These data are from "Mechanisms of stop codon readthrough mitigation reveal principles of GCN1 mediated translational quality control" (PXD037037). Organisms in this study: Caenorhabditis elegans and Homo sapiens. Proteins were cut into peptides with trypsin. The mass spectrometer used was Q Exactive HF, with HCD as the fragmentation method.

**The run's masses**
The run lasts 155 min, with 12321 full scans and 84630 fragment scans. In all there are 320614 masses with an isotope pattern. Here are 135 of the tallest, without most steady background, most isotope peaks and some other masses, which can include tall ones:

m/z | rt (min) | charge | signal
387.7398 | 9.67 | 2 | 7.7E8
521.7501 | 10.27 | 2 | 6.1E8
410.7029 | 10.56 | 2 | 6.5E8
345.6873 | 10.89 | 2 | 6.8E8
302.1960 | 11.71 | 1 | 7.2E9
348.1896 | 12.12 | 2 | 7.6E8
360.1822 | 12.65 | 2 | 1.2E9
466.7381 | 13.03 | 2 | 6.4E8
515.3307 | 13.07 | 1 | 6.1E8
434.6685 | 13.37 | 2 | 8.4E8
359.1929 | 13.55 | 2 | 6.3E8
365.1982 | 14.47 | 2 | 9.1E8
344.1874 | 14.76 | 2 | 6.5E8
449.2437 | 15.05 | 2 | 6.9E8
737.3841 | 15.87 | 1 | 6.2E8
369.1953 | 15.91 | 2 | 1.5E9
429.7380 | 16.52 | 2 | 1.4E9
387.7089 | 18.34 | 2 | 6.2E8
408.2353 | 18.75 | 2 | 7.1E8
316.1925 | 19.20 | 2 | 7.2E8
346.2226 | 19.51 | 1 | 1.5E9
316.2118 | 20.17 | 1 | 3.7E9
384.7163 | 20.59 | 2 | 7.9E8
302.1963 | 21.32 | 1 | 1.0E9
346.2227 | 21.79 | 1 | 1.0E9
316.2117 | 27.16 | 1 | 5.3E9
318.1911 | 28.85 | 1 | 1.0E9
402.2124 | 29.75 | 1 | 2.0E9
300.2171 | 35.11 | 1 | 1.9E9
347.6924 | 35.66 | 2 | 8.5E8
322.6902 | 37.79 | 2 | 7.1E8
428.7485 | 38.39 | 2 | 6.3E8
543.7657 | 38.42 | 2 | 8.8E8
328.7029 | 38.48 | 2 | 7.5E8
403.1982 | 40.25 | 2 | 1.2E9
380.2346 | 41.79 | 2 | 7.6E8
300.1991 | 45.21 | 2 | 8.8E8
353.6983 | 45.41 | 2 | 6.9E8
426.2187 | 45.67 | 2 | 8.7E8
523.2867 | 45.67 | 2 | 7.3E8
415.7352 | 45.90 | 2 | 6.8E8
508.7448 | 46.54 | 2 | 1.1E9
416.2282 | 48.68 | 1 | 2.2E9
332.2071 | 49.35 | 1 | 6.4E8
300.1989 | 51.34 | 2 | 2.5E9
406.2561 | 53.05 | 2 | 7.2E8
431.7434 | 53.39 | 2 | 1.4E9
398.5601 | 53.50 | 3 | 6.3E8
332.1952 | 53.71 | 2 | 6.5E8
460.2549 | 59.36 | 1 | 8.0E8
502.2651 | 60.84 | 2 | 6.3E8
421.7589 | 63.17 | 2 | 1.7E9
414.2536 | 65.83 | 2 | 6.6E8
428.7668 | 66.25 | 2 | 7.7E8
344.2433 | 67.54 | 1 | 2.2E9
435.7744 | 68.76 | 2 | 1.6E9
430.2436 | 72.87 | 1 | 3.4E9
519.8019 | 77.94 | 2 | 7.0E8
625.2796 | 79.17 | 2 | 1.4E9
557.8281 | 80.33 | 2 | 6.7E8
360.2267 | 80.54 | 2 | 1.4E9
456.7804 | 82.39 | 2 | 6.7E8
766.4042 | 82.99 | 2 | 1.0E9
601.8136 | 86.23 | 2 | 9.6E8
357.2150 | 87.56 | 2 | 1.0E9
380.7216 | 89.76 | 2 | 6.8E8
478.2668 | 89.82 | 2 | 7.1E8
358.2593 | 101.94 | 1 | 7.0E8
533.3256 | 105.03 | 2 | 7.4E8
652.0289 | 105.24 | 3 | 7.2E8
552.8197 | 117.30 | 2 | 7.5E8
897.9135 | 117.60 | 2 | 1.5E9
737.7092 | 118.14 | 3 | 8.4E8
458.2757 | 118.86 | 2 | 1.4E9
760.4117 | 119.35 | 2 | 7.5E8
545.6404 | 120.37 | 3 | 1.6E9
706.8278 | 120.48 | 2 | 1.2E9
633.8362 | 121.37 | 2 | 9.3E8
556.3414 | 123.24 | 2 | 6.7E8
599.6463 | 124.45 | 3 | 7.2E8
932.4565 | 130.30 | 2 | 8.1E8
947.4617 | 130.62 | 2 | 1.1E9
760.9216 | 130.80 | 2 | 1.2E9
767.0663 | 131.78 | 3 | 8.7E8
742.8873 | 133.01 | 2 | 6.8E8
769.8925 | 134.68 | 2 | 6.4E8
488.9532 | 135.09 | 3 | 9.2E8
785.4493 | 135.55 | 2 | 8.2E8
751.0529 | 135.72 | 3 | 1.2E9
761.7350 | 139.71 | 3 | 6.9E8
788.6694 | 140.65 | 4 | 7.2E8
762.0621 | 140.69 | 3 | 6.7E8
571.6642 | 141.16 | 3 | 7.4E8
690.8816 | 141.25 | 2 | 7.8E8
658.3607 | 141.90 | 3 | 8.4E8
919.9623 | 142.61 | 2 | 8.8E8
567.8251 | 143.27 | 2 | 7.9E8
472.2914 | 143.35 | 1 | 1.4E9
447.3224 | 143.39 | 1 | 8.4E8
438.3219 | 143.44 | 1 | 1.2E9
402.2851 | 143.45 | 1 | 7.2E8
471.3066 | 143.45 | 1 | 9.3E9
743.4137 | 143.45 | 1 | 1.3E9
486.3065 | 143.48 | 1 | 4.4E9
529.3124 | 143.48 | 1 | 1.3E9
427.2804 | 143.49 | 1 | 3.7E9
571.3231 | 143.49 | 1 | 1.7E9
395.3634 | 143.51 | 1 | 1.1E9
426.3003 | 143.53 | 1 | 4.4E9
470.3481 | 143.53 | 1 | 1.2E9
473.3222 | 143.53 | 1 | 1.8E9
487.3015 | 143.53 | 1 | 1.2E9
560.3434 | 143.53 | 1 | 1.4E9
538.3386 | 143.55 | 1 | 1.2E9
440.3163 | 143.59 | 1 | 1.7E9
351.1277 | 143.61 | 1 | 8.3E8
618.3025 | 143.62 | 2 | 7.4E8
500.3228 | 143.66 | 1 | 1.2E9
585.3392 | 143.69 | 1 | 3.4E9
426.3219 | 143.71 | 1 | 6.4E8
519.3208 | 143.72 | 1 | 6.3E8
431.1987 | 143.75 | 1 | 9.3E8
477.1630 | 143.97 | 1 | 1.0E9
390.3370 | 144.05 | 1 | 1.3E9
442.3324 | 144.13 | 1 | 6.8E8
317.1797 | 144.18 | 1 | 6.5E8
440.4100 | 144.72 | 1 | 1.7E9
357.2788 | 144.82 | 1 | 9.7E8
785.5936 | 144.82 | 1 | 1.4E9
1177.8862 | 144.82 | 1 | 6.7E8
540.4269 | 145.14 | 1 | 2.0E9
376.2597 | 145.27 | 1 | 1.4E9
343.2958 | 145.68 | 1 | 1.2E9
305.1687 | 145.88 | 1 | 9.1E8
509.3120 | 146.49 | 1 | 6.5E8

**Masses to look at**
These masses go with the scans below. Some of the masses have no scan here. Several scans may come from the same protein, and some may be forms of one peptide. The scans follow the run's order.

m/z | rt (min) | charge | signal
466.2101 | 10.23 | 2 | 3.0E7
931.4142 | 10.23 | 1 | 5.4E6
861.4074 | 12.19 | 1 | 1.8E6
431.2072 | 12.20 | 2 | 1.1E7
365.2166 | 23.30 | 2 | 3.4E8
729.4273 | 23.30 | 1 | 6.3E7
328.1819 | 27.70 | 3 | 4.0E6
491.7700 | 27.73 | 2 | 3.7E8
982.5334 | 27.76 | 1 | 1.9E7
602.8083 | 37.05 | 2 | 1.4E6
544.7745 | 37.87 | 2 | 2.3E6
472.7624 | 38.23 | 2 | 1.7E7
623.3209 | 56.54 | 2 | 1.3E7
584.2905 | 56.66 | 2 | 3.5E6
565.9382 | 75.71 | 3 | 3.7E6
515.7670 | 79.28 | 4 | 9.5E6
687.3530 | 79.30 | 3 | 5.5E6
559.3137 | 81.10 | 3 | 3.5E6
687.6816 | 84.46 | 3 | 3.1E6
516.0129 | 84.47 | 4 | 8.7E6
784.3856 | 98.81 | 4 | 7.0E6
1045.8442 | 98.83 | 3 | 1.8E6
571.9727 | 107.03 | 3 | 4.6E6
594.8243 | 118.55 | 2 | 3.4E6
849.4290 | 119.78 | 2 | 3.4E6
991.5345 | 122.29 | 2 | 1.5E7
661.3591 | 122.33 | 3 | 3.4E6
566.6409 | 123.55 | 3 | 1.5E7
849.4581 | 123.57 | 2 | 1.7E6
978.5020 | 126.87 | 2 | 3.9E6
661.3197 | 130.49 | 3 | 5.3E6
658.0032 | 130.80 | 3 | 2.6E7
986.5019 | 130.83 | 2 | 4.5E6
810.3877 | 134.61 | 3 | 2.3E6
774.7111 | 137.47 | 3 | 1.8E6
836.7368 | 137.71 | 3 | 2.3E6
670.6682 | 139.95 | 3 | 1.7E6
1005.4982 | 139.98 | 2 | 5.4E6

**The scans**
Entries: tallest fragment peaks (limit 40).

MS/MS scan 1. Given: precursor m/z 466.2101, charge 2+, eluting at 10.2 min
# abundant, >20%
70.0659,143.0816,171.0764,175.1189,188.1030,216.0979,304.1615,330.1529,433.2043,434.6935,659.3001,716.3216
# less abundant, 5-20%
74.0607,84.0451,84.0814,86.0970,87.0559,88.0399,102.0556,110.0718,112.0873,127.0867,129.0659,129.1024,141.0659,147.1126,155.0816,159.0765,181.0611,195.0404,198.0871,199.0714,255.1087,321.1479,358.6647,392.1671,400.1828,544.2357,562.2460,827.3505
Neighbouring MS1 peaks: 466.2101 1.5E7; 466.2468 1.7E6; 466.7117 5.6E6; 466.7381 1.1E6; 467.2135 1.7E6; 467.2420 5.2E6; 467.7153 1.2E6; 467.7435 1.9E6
Putative IDs: {"NTGPEEER": 0.99}
From: Ribonucleoside-diphosphate reductase large subunit (rnr-1, Q03604)
Labelled peaks:
- Imm-P, 70.0659
- Imm-T, 74.0607
- Imm-E-H2O, 84.0451
- a1, 87.0559
- Imm-E, 102.0556
- Imm-R-NH3, 112.0873
- internal GP-CO, 127.0867
- internal TG-H2O, 141.0659
- internal GP, 155.0816
- internal TG, 159.0765
- y1, 175.1189
- a2, 188.1030
- b2-H2O, 198.0871
- b2-NH3, 199.0714
- b2, 216.0979
- b3-H2O, 255.1087
- y2, 304.1615
- y5-H2O²⁺, 321.1479
- y5²⁺, 330.1529
- y6²⁺, 358.6647
- y7-H2O²⁺, 400.1828
- y3, 433.2043
- y4-H2O, 544.2357
- y4, 562.2460
- y5, 659.3001
- y6, 716.3216

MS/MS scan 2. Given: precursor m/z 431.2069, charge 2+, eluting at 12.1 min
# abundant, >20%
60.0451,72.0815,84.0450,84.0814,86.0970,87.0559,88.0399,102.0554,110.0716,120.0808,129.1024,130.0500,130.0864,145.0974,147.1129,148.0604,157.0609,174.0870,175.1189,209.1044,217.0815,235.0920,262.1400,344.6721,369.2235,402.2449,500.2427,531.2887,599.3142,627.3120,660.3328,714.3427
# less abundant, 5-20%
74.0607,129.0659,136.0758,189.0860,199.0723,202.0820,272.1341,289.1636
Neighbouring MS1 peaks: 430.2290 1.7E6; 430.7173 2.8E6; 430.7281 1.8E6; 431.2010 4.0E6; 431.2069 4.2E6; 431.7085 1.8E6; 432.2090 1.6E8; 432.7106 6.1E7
Putative IDs: {"NSEELNR": 0.99}
From: Ubiquitin carboxyl-terminal hydrolase 14 (usp-14, Q17361)
Labelled peaks:
- Imm-S, 60.0451
- Imm-E-H2O, 84.0450
- Imm-L/I, 86.0970
- a1, 87.0559
- Imm-E, 102.0554
- a2, 174.0870
- y1, 175.1189
- b2, 202.0820
- y2-NH3, 272.1341
- y2, 289.1636
- y3, 402.2449
- y4, 531.2887
- y5, 660.3328

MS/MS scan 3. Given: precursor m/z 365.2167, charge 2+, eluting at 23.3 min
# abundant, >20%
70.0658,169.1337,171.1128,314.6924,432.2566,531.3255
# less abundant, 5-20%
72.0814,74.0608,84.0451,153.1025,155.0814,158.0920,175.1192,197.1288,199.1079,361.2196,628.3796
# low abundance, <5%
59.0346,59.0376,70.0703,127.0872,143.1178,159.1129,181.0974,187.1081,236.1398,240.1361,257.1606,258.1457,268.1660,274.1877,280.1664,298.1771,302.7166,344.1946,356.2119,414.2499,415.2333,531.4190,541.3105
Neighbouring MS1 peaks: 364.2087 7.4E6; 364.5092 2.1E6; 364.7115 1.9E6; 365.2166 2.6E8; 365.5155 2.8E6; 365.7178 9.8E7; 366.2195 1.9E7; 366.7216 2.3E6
Putative IDs: {"TPVASVR": 0.99}
From: Large ribosomal subunit protein eL28 (rpl-28, Q21930)
Labelled peaks:
- Imm-P, 70.0658
- Imm-V, 72.0814
- a1, 74.0608
- y1-NH3, 158.0920
- internal SV-CO, 159.1129
- internal PV-CO, 169.1337
- a2, 171.1128
- y1, 175.1192
- b2-H2O, 181.0974
- internal SV, 187.1081
- internal PV, 197.1288
- b2, 199.1079
- internal VAS-H2O, 240.1361
- y2-NH3, 257.1606
- internal VAS, 258.1457
- internal PVA, 268.1660
- y2, 274.1877
- b3-H2O, 280.1664
- b3, 298.1771
- y6²⁺, 314.6924
- y3-NH3, 344.1946
- parent-H2O²⁺, 356.2119
- y3, 361.2196
- y4-H2O, 414.2499
- y4-NH3, 415.2333
- y4, 432.2566
- y5, 531.3255
- y6, 628.3796

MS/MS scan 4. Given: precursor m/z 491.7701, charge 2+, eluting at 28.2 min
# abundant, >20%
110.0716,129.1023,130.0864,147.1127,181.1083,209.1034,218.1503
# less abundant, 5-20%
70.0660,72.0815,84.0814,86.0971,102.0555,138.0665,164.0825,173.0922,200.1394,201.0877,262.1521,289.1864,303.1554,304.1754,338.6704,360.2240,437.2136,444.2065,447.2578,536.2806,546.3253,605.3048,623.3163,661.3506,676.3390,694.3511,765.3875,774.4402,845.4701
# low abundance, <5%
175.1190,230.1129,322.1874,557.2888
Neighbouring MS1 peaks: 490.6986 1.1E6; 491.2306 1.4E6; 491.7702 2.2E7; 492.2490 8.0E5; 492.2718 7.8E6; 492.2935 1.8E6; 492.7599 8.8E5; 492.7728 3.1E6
Putative IDs: {"HAIDVSAAAK": 0.99}
From: Large ribosomal subunit protein eL28 (rpl-28, Q21930)
Labelled peaks:
- Imm-V, 72.0815
- Imm-K-NH3, 84.0814
- Imm-L/I, 86.0971
- Imm-H, 110.0716
- y1-H2O, 129.1023
- y1-NH3, 130.0864
- y1, 147.1127
- a2, 181.1083
- y2-H2O, 200.1394
- b2, 209.1034
- y2, 218.1503
- internal SAA, 230.1129
- y3, 289.1864
- b6-H2O²⁺, 303.1554
- b3-H2O, 304.1754
- b3, 322.1874
- b7-H2O²⁺, 338.6704
- y4, 360.2240
- b4, 437.2136
- y5, 447.2578
- b5, 536.2806
- y6, 546.3253
- b6-H2O, 605.3048
- b6, 623.3163
- y7, 661.3506
- b7-H2O, 676.3390
- b7, 694.3511
- b8, 765.3875
- y8, 774.4402
- y9, 845.4701

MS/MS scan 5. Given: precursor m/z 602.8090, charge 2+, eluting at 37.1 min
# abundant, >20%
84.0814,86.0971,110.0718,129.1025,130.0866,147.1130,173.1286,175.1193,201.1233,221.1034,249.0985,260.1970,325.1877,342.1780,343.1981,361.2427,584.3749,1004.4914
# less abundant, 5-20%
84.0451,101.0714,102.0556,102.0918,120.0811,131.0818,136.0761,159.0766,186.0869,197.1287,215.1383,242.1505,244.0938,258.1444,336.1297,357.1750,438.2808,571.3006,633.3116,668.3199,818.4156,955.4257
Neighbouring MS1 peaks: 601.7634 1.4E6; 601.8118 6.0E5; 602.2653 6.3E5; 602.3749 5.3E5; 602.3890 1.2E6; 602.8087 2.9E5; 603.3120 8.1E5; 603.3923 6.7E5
Putative IDs: {"TVGNTVVEEEK": 0.90}
From: Neprilysin-1 (nep-1, Q18673)
Labelled peaks:
- Imm-E-H2O, 84.0451
- Imm-K-NH3, 84.0814
- Imm-E, 102.0556
- y1-H2O, 129.1025
- y1-NH3, 130.0866
- y1, 147.1130
- a2, 173.1286
- b2, 201.1233
- b3, 258.1444
- y5, 633.3116
- y9, 1004.4914

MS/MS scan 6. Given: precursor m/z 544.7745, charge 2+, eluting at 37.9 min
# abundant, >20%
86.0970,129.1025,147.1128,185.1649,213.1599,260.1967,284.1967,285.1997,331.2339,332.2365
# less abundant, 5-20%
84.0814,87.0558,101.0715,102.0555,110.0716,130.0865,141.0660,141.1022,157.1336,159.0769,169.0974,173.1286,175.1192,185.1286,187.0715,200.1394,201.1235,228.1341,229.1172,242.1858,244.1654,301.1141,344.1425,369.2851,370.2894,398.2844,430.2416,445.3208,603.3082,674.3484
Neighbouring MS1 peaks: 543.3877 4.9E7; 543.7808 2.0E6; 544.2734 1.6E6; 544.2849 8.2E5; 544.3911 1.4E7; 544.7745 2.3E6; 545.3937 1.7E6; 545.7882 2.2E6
Putative IDs: {"GENIADNGGLK picked at isotope +1": 0.50, "GENIADNGGIK picked at isotope +1": 0.50}
The sequence fits with Ile and with Leu.
From: Neprilysin-1 (nep-1, Q18673) (or a close relative)
Labelled peaks for the first candidate:
- Imm-K-NH3, 84.0814
- Imm-L/I, 86.0970
- Imm-N, 87.0558
- Imm-E, 102.0555
- y1-H2O, 129.1025
- y1-NH3, 130.0865
- y1, 147.1128
- a2, 159.0769
- b2, 187.0715
- internal GGL, 228.1341
- y2-H2O, 242.1858
- y2, 260.1967
- b3, 301.1141
- y6, 603.3082
- y7, 674.3484

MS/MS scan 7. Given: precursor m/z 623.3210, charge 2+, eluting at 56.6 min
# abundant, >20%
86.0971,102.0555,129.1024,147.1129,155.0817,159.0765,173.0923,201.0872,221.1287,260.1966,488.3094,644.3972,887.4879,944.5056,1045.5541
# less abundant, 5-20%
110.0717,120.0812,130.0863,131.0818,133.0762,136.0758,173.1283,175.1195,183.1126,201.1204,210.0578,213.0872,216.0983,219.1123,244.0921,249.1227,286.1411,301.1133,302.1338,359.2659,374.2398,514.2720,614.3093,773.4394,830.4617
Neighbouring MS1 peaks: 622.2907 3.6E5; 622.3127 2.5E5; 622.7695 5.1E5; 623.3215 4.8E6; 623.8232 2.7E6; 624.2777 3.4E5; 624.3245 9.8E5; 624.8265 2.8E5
Putative IDs: {"AETGGGEGVEVLK": 0.99}
From: Phosphatidylinositol transfer protein N-terminal domain-containing protein (CELE_Y54F10AR.1, Q965T2)
Labelled peaks:
- Imm-L/I, 86.0971
- Imm-E, 102.0555
- y1-H2O, 129.1024
- y1-NH3, 130.0863
- internal TG-CO, 131.0818
- y1, 147.1129
- internal TG, 159.0765
- a2, 173.0923
- b2, 201.0872
- internal TGG, 216.0983
- internal GGE, 244.0921
- y2, 260.1966
- internal EGV, 286.1411
- internal GGGE, 301.1133
- b3, 302.1338
- y3, 359.2659
- y4, 488.3094
- y11-H2O²⁺, 514.2720
- parent-H2O²⁺, 614.3093
- y6, 644.3972
- y7, 773.4394
- y8, 830.4617
- y9, 887.4879
- y10, 944.5056
- y11, 1045.5541

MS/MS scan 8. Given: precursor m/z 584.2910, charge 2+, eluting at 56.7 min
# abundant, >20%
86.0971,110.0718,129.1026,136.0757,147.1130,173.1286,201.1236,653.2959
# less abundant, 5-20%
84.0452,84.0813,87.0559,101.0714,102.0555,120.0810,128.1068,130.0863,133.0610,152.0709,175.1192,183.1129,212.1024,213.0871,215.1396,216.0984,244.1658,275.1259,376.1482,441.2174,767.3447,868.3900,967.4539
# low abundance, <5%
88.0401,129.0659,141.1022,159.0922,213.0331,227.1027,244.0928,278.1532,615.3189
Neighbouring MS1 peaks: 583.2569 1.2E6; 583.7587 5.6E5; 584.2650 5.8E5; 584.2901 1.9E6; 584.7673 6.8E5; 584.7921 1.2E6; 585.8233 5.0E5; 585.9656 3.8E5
Putative IDs: {"TVVTNPDYMK": 0.99}
From: Phosphatidylinositol transfer protein N-terminal domain-containing protein (CELE_Y54F10AR.1, Q965T2)
Labelled peaks:
- Imm-K-NH3, 84.0813
- Imm-N, 87.0559
- Imm-D, 88.0401
- y1-H2O, 129.1026
- y1-NH3, 130.0863
- Imm-Y, 136.0757
- y1, 147.1130
- a2, 173.1286
- b2-H2O, 183.1129
- b2, 201.1236
- internal NP, 212.1024
- internal PD, 213.0871
- internal TN, 216.0984
- y2, 278.1532
- internal PDY, 376.1482
- y3, 441.2174
- y5, 653.2959
- y6, 767.3447
- y7, 868.3900
- y8, 967.4539

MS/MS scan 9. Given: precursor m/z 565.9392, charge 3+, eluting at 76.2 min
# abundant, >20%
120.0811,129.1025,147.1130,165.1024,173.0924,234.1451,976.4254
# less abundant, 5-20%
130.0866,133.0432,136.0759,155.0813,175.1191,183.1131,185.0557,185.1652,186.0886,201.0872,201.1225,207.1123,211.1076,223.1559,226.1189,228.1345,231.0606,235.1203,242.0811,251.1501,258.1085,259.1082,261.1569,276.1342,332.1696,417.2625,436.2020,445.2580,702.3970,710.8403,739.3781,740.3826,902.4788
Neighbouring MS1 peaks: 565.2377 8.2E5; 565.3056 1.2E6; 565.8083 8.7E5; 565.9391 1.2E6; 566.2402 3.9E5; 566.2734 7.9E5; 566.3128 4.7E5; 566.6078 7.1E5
Putative IDs: {"FQPPHLPQEADSDSK": 0.90}
From: Band 7 domain-containing protein (sto-1, G8JY63)
Labelled peaks:
- Imm-F, 120.0811
- y1-H2O, 129.1025
- y1-NH3, 130.0866
- y1, 147.1130
- y2, 234.1451
- b2-NH3, 259.1082
- b2, 276.1342
- internal PPH, 332.1696
- y4, 436.2020
- internal PPHL, 445.2580
- y13²⁺, 710.8403
- y9, 976.4254

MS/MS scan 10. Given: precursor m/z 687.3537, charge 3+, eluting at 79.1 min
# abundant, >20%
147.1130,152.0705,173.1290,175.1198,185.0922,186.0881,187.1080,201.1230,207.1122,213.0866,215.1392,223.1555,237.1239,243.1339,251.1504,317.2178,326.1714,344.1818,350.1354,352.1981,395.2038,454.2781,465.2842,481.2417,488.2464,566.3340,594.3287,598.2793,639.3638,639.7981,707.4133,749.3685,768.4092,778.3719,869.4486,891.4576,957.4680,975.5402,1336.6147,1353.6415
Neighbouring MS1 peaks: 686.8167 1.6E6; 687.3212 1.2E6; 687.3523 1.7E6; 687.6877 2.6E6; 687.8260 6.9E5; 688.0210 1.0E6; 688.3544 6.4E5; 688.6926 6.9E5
Putative IDs: {"IETIHLPDNGTTENAHGLK": 0.99}
From: Phosphatidylinositol transfer protein N-terminal domain-containing protein (CELE_Y54F10AR.1, Q965T2)
Labelled peaks:
- y1, 147.1130
- internal PD-CO, 185.0922
- internal NA, 186.0881
- internal PD, 213.0866
- a2, 215.1392
- internal IH-CO, 223.1555
- b2, 243.1339
- internal IH, 251.1504
- y3, 317.2178
- b3-H2O, 326.1714
- b3, 344.1818
- internal TIH, 352.1981
- y4, 454.2781
- internal TIHL, 465.2842
- internal ETIH, 481.2417
- a5, 566.3340
- b5, 594.3287
- y6, 639.3638
- b6, 707.4133
- y7, 768.4092
- y8, 869.4486
- b18²⁺, 957.4680
- y13-NH3, 1336.6147
- y13, 1353.6415

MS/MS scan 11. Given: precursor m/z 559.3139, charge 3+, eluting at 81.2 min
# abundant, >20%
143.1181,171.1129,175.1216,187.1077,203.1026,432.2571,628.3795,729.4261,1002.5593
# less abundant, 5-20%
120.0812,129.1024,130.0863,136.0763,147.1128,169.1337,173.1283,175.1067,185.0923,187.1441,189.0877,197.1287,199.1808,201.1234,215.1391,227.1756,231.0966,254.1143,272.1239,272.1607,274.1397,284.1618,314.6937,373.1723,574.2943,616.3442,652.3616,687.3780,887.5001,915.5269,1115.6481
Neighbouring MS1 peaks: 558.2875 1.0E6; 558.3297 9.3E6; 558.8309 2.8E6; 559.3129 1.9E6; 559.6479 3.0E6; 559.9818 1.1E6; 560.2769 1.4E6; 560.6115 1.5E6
Relative to scan 3, the neutral mass is about 946.50 Da heavier. Shared peaks include that scan's y1, y4, y6 and y6²⁺.
Putative IDs: {"AVTTSTLSK[+58.0055]TPVASVR": 0.75}
From: Large ribosomal subunit protein eL28 (rpl-28, Q21930), if the peptide is right
Labelled peaks:
- a2, 143.1181
- internal PV-CO, 169.1337
- b2, 171.1129
- internal VT-CO, 173.1283
- internal TT-CO, 175.1067
- y1, 175.1216
- internal TT-H2O, 185.0923
- internal SV, 187.1077
- internal TL-CO, 187.1441
- internal TS, 189.0877
- internal PV, 197.1287
- internal VT, 201.1234
- internal TT, 203.1026
- internal TL, 215.1391
- b3, 272.1607
- internal SK[+58.0055], 274.1397
- y6²⁺, 314.6937
- y4, 432.2571
- y6, 628.3795
- y12²⁺, 652.3616
- y7, 729.4261
- y8, 915.5269
- y9, 1002.5593
- y10, 1115.6481

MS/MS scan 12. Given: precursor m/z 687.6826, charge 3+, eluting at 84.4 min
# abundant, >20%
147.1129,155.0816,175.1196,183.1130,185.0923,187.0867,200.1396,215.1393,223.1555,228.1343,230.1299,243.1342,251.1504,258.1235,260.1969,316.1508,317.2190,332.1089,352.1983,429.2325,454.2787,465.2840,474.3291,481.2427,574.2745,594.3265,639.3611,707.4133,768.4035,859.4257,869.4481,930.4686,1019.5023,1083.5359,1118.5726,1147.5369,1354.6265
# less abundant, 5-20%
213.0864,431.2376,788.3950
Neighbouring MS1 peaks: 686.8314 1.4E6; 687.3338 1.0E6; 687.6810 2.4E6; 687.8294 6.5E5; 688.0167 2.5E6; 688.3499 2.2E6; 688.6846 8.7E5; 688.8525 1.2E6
Compared with scan 10, the neutral mass is about 0.99 Da heavier. The peaks in common include scan 10's b5, b6, y1, y3, y4, y6, y7 and y8. Moved by the same mass: scan 10's y13 to 1354.6265.
Putative IDs: {"IETIHLPDN[+0.9840]GTTENAHGLK": 0.90}
From: Phosphatidylinositol transfer protein N-terminal domain-containing protein (CELE_Y54F10AR.1, Q965T2)
Labelled peaks:
- y1, 147.1129
- a2, 215.1393
- b2, 243.1342
- y2, 260.1969
- y3, 317.2190
- internal TIH, 352.1983
- y4, 454.2787
- internal TIHL, 465.2840
- internal ETIH, 481.2427
- b5, 594.3265
- y6, 639.3611
- b6, 707.4133
- y7, 768.4035
- y16²⁺, 859.4257
- y8, 869.4481
- y13, 1354.6265

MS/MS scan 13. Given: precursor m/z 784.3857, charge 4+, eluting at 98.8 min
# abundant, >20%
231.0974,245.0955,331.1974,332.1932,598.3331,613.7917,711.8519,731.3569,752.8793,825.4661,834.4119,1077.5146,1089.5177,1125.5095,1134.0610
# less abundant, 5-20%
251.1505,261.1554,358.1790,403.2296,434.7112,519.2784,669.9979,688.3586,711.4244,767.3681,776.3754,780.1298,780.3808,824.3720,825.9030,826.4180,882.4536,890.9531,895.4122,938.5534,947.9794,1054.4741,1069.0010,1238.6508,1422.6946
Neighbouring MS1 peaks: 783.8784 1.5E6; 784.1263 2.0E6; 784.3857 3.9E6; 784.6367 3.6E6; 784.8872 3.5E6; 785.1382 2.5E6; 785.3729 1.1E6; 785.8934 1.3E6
Putative IDs: {"REVVNINIANDHEYLNSGDLHPDSTPSK": 0.99}
From: Phosphatidylinositol transfer protein N-terminal domain-containing protein (CELE_Y54F10AR.1, Q965T2)
Labelled peaks:
- internal LH, 251.1505
- y3, 331.1974
- y8²⁺, 434.7112
- y5, 519.2784
- b5, 598.3331
- b12²⁺, 688.3586
- b6, 711.4244
- y7, 731.3569
- b13²⁺, 752.8793
- parent-NH3⁴⁺, 780.1298
- parent-NH3⁴⁺ iso1, 780.3808
- b7, 825.4661
- b14-NH3²⁺, 825.9030
- b14²⁺, 834.4119
- b15²⁺, 890.9531
- b8, 938.5534
- b16²⁺, 947.9794
- y19-H2O²⁺, 1054.4741
- b19-NH3²⁺, 1069.0010
- b19²⁺, 1077.5146
- b20²⁺, 1134.0610
- b11, 1238.6508

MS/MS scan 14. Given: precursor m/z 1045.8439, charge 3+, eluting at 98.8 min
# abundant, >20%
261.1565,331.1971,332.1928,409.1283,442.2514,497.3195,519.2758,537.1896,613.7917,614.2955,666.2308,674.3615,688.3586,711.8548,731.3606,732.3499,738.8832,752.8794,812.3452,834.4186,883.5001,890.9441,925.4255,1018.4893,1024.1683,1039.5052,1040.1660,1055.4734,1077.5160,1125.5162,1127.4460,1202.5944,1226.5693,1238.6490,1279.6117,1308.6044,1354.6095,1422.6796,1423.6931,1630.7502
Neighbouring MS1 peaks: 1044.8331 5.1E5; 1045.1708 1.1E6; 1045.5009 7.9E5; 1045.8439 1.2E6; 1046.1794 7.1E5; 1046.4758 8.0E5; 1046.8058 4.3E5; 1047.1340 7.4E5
Putative IDs: {"REVVNINIANDHEYLNSGDLHPDSTPSK picked at isotope +1": 0.90}
From: Phosphatidylinositol transfer protein N-terminal domain-containing protein (CELE_Y54F10AR.1, Q965T2)
Labelled peaks:
- y3, 331.1971
- y5, 519.2758
- b12²⁺, 688.3586
- y7, 731.3606
- b13²⁺, 752.8794
- b14²⁺, 834.4186
- b15²⁺, 890.9441
- parent-H2O³⁺, 1039.5052
- b19²⁺, 1077.5160
- b21²⁺, 1202.5944
- b11, 1238.6490
- b23²⁺, 1308.6044
- y13, 1354.6095
- y15, 1630.7502

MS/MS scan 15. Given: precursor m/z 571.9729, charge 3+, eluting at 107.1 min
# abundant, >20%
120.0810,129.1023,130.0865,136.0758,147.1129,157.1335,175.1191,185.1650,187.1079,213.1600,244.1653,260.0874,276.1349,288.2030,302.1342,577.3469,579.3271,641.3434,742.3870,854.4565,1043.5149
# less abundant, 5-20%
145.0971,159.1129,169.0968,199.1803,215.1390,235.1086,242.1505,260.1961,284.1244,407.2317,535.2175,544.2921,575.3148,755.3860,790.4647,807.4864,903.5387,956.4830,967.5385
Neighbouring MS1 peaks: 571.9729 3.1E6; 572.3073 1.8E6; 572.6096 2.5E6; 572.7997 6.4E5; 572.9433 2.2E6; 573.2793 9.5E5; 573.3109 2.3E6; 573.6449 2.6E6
Putative IDs: {"VLSGDFQIVNPHM[+15.9949]LK": 0.99}
From: Ribonucleoside-diphosphate reductase large subunit (rnr-1, Q03604)
Labelled peaks:
- Imm-F, 120.0810
- y1-H2O, 129.1023
- y1-NH3, 130.0865
- y1, 147.1129
- a2, 185.1650
- b2, 213.1600
- internal SGD, 260.0874
- y2, 260.1961
- y3, 407.2317
- y4, 544.2921
- y5-CH4SO, 577.3469
- y5, 641.3434
- y6, 755.3860
- y7, 854.4565
- y8-CH4SO, 903.5387
- y8, 967.5385

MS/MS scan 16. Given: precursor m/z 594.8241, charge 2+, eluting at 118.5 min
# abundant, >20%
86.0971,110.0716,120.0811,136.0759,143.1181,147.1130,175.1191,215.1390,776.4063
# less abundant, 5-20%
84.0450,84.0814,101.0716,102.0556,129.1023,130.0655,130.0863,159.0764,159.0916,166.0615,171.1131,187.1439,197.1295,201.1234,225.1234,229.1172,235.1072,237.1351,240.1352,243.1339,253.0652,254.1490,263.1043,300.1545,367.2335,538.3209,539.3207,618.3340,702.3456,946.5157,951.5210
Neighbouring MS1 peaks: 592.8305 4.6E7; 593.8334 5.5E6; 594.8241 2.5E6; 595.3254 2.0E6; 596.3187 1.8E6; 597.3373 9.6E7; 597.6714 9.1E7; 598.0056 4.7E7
Putative IDs: {"ELGIGTWSGIR": 0.99}
From: CBS domain-containing protein (aakg-2, O02168)
Labelled peaks:
- Imm-E-H2O, 84.0450
- Imm-L/I, 86.0971
- a1, 102.0556
- internal LG-CO, 143.1181
- internal GT, 159.0764
- Imm-W, 159.0916
- internal LG, 171.1131
- y1, 175.1191
- a2, 215.1390
- b2-H2O, 225.1234
- b2, 243.1339
- b3, 300.1545
- y5, 618.3340
- y7, 776.4063
- y9, 946.5157

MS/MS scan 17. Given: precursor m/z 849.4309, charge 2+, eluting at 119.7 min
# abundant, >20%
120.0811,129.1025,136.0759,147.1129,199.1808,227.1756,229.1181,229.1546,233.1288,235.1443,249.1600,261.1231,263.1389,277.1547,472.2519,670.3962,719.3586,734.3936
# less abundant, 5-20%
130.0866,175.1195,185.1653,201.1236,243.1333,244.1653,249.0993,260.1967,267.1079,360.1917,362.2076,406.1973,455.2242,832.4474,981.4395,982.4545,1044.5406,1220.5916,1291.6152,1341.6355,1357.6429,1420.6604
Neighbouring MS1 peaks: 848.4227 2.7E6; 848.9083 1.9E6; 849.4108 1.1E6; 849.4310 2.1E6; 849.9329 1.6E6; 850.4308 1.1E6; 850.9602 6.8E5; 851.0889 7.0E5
Putative IDs: {"YVVEVDTSAPPM[+15.9949]VFK": 0.90}
From: Ubiquitin carboxyl-terminal hydrolase 14 (usp-14, Q17361)
Labelled peaks:
- Imm-F, 120.0811
- y1-H2O, 129.1025
- y1-NH3, 130.0866
- Imm-Y, 136.0759
- y1, 147.1129
- a2, 235.1443
- b2, 263.1389
- y2-NH3, 277.1547
- b3, 362.2076
- y6-CH4SO, 670.3962
- y6, 734.3936
- y10-CH4SO, 1044.5406

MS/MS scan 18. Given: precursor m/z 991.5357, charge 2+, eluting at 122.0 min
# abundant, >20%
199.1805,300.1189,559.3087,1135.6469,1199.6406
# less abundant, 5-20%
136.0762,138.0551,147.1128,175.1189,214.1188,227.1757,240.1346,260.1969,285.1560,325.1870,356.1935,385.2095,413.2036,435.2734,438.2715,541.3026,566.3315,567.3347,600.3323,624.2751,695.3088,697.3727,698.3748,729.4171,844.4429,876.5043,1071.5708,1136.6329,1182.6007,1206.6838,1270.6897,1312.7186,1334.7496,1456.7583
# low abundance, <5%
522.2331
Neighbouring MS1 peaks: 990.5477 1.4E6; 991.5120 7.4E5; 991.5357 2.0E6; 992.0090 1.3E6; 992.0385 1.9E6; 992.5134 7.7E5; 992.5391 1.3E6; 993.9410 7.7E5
Putative IDs: {"LIANNGSIQNIDGIPSDIK": 0.99}
From: Ribonucleoside-diphosphate reductase large subunit (rnr-1, Q03604)
Labelled peaks:
- y1, 147.1128
- a2, 199.1805
- b2, 227.1757
- y2, 260.1969
- internal PSD, 300.1189
- internal IQN, 356.1935
- internal IPSD, 413.2036
- y5-H2O, 541.3026
- y5, 559.3087
- y7, 729.4171
- y8, 844.4429
- y10, 1071.5708
- y11-NH3, 1182.6007
- y11, 1199.6406
- y12, 1312.7186
- y14, 1456.7583

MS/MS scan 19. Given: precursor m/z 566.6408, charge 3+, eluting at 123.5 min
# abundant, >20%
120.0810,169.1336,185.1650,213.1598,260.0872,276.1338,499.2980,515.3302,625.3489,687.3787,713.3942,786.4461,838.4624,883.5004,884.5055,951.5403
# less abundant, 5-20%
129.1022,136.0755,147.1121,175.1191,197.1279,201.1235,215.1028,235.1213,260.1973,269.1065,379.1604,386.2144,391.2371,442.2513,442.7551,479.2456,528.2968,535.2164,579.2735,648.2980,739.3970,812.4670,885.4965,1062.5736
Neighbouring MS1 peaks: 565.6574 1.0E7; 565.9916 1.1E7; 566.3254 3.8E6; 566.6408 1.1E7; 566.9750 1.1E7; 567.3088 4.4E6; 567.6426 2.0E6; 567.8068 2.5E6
Compared with scan 15, this peptide measures about 16.00 Da lighter. The peaks in common include scan 15's b2, y1 and y2. Shifted by that mass: scan 15's y3 to 391.2371, y4 to 528.2968, y5 to 625.3489, y6 to 739.3970, y7 to 838.4624.
Putative IDs: {"VLSGDFQIVNPHMLK": 0.99}
From: Ribonucleoside-diphosphate reductase large subunit (rnr-1, Q03604)
Labelled peaks:
- Imm-F, 120.0810
- y1-H2O, 129.1022
- y1, 147.1121
- a2, 185.1650
- b2, 213.1598
- internal SGD, 260.0872
- y2, 260.1973
- y3, 391.2371
- internal PHML, 479.2456
- y4, 528.2968
- y5, 625.3489
- y6, 739.3970
- y7, 838.4624
- y8, 951.5403
- y9-NH3, 1062.5736
Probably mixed in: RTGAIVDVPVGDGLLGR (3+, m/z 565.66): y1 175.1191, b4 386.2144, b5 499.2980, y5 515.3302, y7 687.3787, b7 713.3942, y8 786.4461, b8 812.4670, y9 883.5004

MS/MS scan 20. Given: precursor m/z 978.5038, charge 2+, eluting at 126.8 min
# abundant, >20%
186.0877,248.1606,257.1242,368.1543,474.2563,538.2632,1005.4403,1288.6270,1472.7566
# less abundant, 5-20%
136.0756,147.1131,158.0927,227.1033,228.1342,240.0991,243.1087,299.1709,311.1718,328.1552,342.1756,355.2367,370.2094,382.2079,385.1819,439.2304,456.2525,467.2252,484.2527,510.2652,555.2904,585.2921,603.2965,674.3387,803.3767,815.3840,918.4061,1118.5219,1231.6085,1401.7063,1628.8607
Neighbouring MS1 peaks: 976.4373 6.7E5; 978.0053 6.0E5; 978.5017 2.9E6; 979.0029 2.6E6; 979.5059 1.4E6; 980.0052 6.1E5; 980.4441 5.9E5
Putative IDs: {"NAAAGVAIGLISDEAEPETK": 0.99}
From: polyribonucleotide nucleotidyltransferase (pnpt-1, Q965N3)
Labelled peaks:
- y1, 147.1131
- a2, 158.0927
- b2, 186.0877
- internal EP, 227.1033
- internal AGV, 228.1342
- b3-NH3, 240.0991
- y2, 248.1606
- b3, 257.1242
- internal AAGV, 299.1709
- internal AIGL, 355.2367
- b5-NH3, 368.1543
- b5, 385.1819
- y4-H2O, 456.2525
- b6-NH3, 467.2252
- y4, 474.2563
- b6, 484.2527
- b7-NH3, 538.2632
- b7, 555.2904
- y5-H2O, 585.2921
- y5, 603.2965
- y6, 674.3387
- y7, 803.3767
- y8, 918.4061
- y9, 1005.4403
- y10, 1118.5219
- y11, 1231.6085
- y12, 1288.6270
- y13, 1401.7063
- y14, 1472.7566

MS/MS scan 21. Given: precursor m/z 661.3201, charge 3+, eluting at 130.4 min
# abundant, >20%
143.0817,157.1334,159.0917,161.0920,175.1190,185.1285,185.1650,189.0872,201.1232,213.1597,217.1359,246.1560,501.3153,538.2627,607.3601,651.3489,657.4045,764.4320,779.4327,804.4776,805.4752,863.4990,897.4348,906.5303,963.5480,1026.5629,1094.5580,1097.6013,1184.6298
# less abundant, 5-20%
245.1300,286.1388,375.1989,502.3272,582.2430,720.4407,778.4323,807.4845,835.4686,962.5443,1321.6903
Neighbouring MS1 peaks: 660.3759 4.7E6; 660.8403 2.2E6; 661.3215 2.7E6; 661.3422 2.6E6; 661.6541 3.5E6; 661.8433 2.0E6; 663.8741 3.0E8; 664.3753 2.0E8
Putative IDs: {"TSGGGDWHSAYVLLYEAR": 0.99}
From: Ubiquitin carboxyl-terminal hydrolase 14 (usp-14, Q17361)
Labelled peaks:
- Imm-W, 159.0917
- a2, 161.0920
- y1, 175.1190
- internal VL-CO, 185.1650
- b2, 189.0872
- internal VL, 213.1597
- y2, 246.1560
- y3, 375.1989
- y4, 538.2627
- y5, 651.3489
- y6, 764.4320
- y7, 863.4990
- y16²⁺, 897.4348
- y8, 1026.5629
- y9, 1097.6013
- y10, 1184.6298
- y11, 1321.6903

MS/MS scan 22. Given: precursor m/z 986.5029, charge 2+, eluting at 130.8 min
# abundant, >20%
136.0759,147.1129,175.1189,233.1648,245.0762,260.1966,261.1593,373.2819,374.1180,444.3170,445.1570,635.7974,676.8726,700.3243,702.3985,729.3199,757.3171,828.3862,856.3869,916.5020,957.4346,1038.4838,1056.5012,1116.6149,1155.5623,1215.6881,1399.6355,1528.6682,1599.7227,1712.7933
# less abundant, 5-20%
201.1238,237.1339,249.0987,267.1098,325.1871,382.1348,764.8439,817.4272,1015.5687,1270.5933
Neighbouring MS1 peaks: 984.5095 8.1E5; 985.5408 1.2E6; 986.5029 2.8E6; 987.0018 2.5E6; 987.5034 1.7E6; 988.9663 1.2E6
Putative IDs: {"LFDDEHVTVVDEEAILK": 0.99}
From: Ubiquitin carboxyl-terminal hydrolase 14 (usp-14, Q17361)
Labelled peaks:
- y1, 147.1129
- internal VT, 201.1238
- a2, 233.1648
- internal HV, 237.1339
- internal DE, 245.0762
- internal EH-H2O, 249.0987
- y2, 260.1966
- b2, 261.1593
- internal EH, 267.1098
- y3, 373.2819
- internal DEE, 374.1180
- internal DEH, 382.1348
- y4, 444.3170
- internal DEEA, 445.1570
- b11²⁺, 635.7974
- y12²⁺, 676.8726
- b12²⁺, 700.3243
- y6, 702.3985
- a6, 729.3199
- b6, 757.3171
- b13²⁺, 764.8439
- y7, 817.4272
- a7, 828.3862
- b7, 856.3869
- y8, 916.5020
- b8, 957.4346
- y9, 1015.5687
- b9-H2O, 1038.4838
- b9, 1056.5012
- y10, 1116.6149
- b10, 1155.5623
- y11, 1215.6881
- b11, 1270.5933
- b12, 1399.6355
- b13, 1528.6682
- b14, 1599.7227
- b15, 1712.7933

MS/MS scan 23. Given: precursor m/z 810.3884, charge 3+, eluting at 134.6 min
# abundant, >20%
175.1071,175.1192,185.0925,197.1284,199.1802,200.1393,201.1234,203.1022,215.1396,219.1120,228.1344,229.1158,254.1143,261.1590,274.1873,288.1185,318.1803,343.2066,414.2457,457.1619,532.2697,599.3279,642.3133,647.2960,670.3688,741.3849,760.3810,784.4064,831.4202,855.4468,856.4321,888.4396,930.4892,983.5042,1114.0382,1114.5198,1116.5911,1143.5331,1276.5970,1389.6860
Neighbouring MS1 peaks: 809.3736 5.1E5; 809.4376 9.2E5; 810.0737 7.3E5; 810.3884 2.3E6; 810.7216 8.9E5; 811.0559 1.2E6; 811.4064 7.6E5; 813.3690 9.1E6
Putative IDs: {"TTSEAIDANHLC[+57.0215]WVALDEEVR": 0.99}
From: Probable 3',5'-cyclic phosphodiesterase pde-2 (pde-2, P30645)
Labelled peaks:
- a2, 175.1071
- y1, 175.1192
- b2-H2O, 185.0925
- b2, 203.1022
- y2, 274.1873
- internal SEA, 288.1185
- y4, 532.2697
- y5, 647.2960
- y6, 760.3810
- y7, 831.4202
- y8, 930.4892
- y19²⁺, 1114.0382
- y10, 1276.5970
- y11, 1389.6860

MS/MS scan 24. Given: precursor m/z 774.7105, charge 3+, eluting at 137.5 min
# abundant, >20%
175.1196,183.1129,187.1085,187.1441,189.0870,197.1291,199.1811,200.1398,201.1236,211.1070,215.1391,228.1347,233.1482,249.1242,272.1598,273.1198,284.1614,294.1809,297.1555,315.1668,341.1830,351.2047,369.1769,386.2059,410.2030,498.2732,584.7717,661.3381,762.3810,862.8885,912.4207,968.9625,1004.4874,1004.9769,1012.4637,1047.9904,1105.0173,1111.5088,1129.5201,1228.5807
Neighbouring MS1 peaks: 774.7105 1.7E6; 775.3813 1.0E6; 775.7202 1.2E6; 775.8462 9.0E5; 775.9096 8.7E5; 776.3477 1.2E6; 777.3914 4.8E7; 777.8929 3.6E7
Putative IDs: {"LNSAIVYDRDYSYTYFGFK": 0.99}
From: Ribonucleoside-diphosphate reductase large subunit (rnr-1, Q03604)
Labelled peaks:
- a2, 200.1398
- b2-NH3, 211.1070
- b2, 228.1347
- internal SAI, 272.1598
- internal NSA, 273.1198
- y2, 294.1809
- b3-H2O, 297.1555
- b3, 315.1668
- y3, 351.2047
- b4-NH3, 369.1769
- b4, 386.2059
- y4, 498.2732
- y5, 661.3381
- y6, 762.3810
- y13²⁺, 862.8885
- y14²⁺, 912.4207
- y15²⁺, 968.9625
- y16²⁺, 1004.4874
- y8, 1012.4637
- y17²⁺, 1047.9904
- y18²⁺, 1105.0173

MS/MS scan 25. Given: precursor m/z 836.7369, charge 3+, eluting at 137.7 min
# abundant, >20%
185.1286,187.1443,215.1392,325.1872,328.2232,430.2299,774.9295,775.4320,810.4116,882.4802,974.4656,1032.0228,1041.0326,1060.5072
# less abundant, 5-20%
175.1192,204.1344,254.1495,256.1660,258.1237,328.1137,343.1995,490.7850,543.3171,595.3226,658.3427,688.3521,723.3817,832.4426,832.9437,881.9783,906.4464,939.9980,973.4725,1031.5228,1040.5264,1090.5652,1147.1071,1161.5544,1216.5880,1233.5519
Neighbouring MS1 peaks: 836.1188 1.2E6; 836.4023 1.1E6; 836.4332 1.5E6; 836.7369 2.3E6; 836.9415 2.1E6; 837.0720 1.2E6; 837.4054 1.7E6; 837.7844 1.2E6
Putative IDs: {"AWVDSHPIPDDLTSYSQFTATR picked at isotope +1": 0.90}
From: Neprilysin-1 (nep-1, Q18673)
Labelled peaks:
- y1, 175.1192
- b2, 258.1237
- y5, 595.3226
- y6, 723.3817
- y7, 810.4116
- b8, 906.4464
- y8, 973.4725
- y9, 1060.5072
- y10, 1161.5544
- b11, 1233.5519

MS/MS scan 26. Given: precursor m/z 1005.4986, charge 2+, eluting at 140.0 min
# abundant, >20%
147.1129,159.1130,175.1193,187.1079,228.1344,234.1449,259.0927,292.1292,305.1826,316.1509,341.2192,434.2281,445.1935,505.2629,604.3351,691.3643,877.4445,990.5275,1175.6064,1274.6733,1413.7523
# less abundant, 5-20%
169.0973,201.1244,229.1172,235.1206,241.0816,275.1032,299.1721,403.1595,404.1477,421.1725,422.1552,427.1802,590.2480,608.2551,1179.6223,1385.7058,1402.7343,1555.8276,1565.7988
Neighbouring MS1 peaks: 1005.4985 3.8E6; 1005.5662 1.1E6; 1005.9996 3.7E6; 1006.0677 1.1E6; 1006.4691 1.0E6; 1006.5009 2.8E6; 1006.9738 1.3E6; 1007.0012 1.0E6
Putative IDs: {"SVEEYQVGQLWSVAEASK": 0.99}
From: Phosphatidylinositol transfer protein N-terminal domain-containing protein (CELE_Y54F10AR.1, Q965T2)
Labelled peaks:
- y1, 147.1129
- a2, 159.1130
- b2-H2O, 169.0973
- b2, 187.1079
- internal VE-CO, 201.1244
- internal QV, 228.1344
- internal VE, 229.1172
- y2, 234.1449
- internal EE-H2O, 241.0816
- internal EE, 259.0927
- internal YQ, 292.1292
- internal GQL, 299.1721
- y3, 305.1826
- b3, 316.1509
- internal EYQ-H2O, 403.1595
- internal EEY-H2O, 404.1477
- internal EYQ, 421.1725
- internal EEY, 422.1552
- b4-H2O, 427.1802
- y4, 434.2281
- b4, 445.1935
- y5, 505.2629
- b5-H2O, 590.2480
- y6, 604.3351
- b5, 608.2551
- y7, 691.3643
- y8, 877.4445
- y9, 990.5275
- y11, 1175.6064
- y12, 1274.6733
- y13-NH3, 1385.7058
- y13, 1402.7343
- y14, 1565.7988

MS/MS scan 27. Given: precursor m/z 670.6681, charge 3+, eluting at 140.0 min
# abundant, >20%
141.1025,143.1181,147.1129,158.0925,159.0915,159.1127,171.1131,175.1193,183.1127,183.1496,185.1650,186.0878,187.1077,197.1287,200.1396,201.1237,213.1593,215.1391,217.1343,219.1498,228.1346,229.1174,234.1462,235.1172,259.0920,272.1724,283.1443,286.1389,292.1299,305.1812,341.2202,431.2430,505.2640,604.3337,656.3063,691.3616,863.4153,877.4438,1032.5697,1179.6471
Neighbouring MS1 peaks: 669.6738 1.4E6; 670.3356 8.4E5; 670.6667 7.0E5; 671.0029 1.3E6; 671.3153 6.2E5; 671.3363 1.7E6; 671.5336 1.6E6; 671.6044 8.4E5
Same neutral mass as scan 26, at another charge and at about the same time. The peaks in common include scan 26's b2, y1, y2, y3, y5, y6, y7 and y8.
Putative IDs: {"SVEEYQVGQLWSVAEASK": 0.90}
From: Phosphatidylinositol transfer protein N-terminal domain-containing protein (CELE_Y54F10AR.1, Q965T2)
Labelled peaks:
- y1, 147.1129
- Imm-W, 159.0915
- a2, 159.1127
- b2, 187.1077
- y2, 234.1462
- y3, 305.1812
- y5, 505.2640
- y6, 604.3337
- y7, 691.3616
- y8, 877.4438

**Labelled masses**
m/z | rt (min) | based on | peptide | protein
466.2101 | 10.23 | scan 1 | NTGPEEER | rnr-1
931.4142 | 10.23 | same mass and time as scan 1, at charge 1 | NTGPEEER | rnr-1
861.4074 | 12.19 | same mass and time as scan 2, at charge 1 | NSEELNR | usp-14
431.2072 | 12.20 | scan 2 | NSEELNR | usp-14
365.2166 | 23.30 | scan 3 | TPVASVR | rpl-28
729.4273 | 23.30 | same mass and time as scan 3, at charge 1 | TPVASVR | rpl-28
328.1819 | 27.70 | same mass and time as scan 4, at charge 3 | HAIDVSAAAK | rpl-28
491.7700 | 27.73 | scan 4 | HAIDVSAAAK | rpl-28
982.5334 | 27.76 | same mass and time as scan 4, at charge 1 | HAIDVSAAAK | rpl-28
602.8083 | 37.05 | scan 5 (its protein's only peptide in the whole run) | TVGNTVVEEEK | nep-1 (rests on one peptide)
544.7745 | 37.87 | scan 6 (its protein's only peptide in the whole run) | GENIADNGGLK picked at isotope +1 (I or L uncertain) | nep-1 (or a close relative) (rests on one peptide)
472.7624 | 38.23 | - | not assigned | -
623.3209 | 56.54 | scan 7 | AETGGGEGVEVLK | Phosphatidylinositol transfer protein N-terminal domain-containing protein (Q965T2)
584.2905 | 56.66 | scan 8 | TVVTNPDYMK | Phosphatidylinositol transfer protein N-terminal domain-containing protein (Q965T2)
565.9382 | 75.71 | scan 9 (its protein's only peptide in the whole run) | FQPPHLPQEADSDSK | sto-1 (rests on one peptide)
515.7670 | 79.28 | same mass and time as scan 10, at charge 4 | IETIHLPDNGTTENAHGLK | Phosphatidylinositol transfer protein N-terminal domain-containing protein (Q965T2)
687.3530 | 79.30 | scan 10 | IETIHLPDNGTTENAHGLK | Phosphatidylinositol transfer protein N-terminal domain-containing protein (Q965T2)
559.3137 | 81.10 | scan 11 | AVTTSTLSK[+58.0055]TPVASVR (uncertain) | rpl-28, if the peptide is right
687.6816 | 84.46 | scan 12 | IETIHLPDN[+0.9840]GTTENAHGLK | Phosphatidylinositol transfer protein N-terminal domain-containing protein (Q965T2)
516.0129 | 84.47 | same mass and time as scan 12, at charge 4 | IETIHLPDN[+0.9840]GTTENAHGLK | Phosphatidylinositol transfer protein N-terminal domain-containing protein (Q965T2)
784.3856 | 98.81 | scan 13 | REVVNINIANDHEYLNSGDLHPDSTPSK | Phosphatidylinositol transfer protein N-terminal domain-containing protein (Q965T2)
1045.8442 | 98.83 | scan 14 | REVVNINIANDHEYLNSGDLHPDSTPSK picked at isotope +1 | Phosphatidylinositol transfer protein N-terminal domain-containing protein (Q965T2)
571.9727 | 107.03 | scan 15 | VLSGDFQIVNPHM[+15.9949]LK | rnr-1
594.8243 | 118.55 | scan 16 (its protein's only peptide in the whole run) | ELGIGTWSGIR | aakg-2 (rests on one peptide)
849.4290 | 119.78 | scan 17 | YVVEVDTSAPPM[+15.9949]VFK | usp-14
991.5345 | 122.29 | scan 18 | LIANNGSIQNIDGIPSDIK | rnr-1
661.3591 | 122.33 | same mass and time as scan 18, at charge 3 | LIANNGSIQNIDGIPSDIK | rnr-1
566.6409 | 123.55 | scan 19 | VLSGDFQIVNPHMLK | rnr-1
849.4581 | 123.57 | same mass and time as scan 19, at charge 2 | VLSGDFQIVNPHMLK | rnr-1
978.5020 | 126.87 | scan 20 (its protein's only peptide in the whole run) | NAAAGVAIGLISDEAEPETK | pnpt-1 (rests on one peptide)
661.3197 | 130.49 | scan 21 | TSGGGDWHSAYVLLYEAR | usp-14
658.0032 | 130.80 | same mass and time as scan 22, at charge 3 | LFDDEHVTVVDEEAILK | usp-14
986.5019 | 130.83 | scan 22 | LFDDEHVTVVDEEAILK | usp-14
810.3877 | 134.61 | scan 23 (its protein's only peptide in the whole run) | TTSEAIDANHLC[+57.0215]WVALDEEVR | pde-2 (rests on one peptide)
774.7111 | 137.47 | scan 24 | LNSAIVYDRDYSYTYFGFK | rnr-1
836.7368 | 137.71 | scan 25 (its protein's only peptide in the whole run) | AWVDSHPIPDDLTSYSQFTATR picked at isotope +1 | nep-1 (rests on one peptide)
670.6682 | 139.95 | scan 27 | SVEEYQVGQLWSVAEASK | Phosphatidylinositol transfer protein N-terminal domain-containing protein (Q965T2)
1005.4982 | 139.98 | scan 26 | SVEEYQVGQLWSVAEASK | Phosphatidylinositol transfer protein N-terminal domain-containing protein (Q965T2)

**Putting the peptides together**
- Scans 1, 15, 18, 19 and 24: 4 peptides of Ribonucleoside-diphosphate reductase large subunit (rnr-1, Q03604). These scans cover residues 137-155, 323-330, 635-649 and 665-683 of its 788 residues.
- Scans 2, 17, 21 and 22: 4 peptides of Ubiquitin carboxyl-terminal hydrolase 14 (usp-14, Q17361). These scans cover residues 13-27, 271-277 and 424-458 of its 489 residues.
- Scans 3 and 4: 2 peptides of Large ribosomal subunit protein eL28 (rpl-28, Q21930). These scans cover residues 49-58 and 83-89 of its 126 residues. Scan 11 may belong here too.
- Scans 5, 6 and 25: 3 peptides of Neprilysin-1 (nep-1, Q18673). These scans cover residues 48-58, 97-118 and 648-658 of its 754 residues. 1 of the peptides could also come from a close relative.
- Scans 7, 8, 10, 12, 13, 14, 26 and 27: 5 peptides of Phosphatidylinositol transfer protein N-terminal domain-containing protein (CELE_Y54F10AR.1, Q965T2). These scans cover residues 13-43, 101-110, 117-135 and 142-169 of its 270 residues.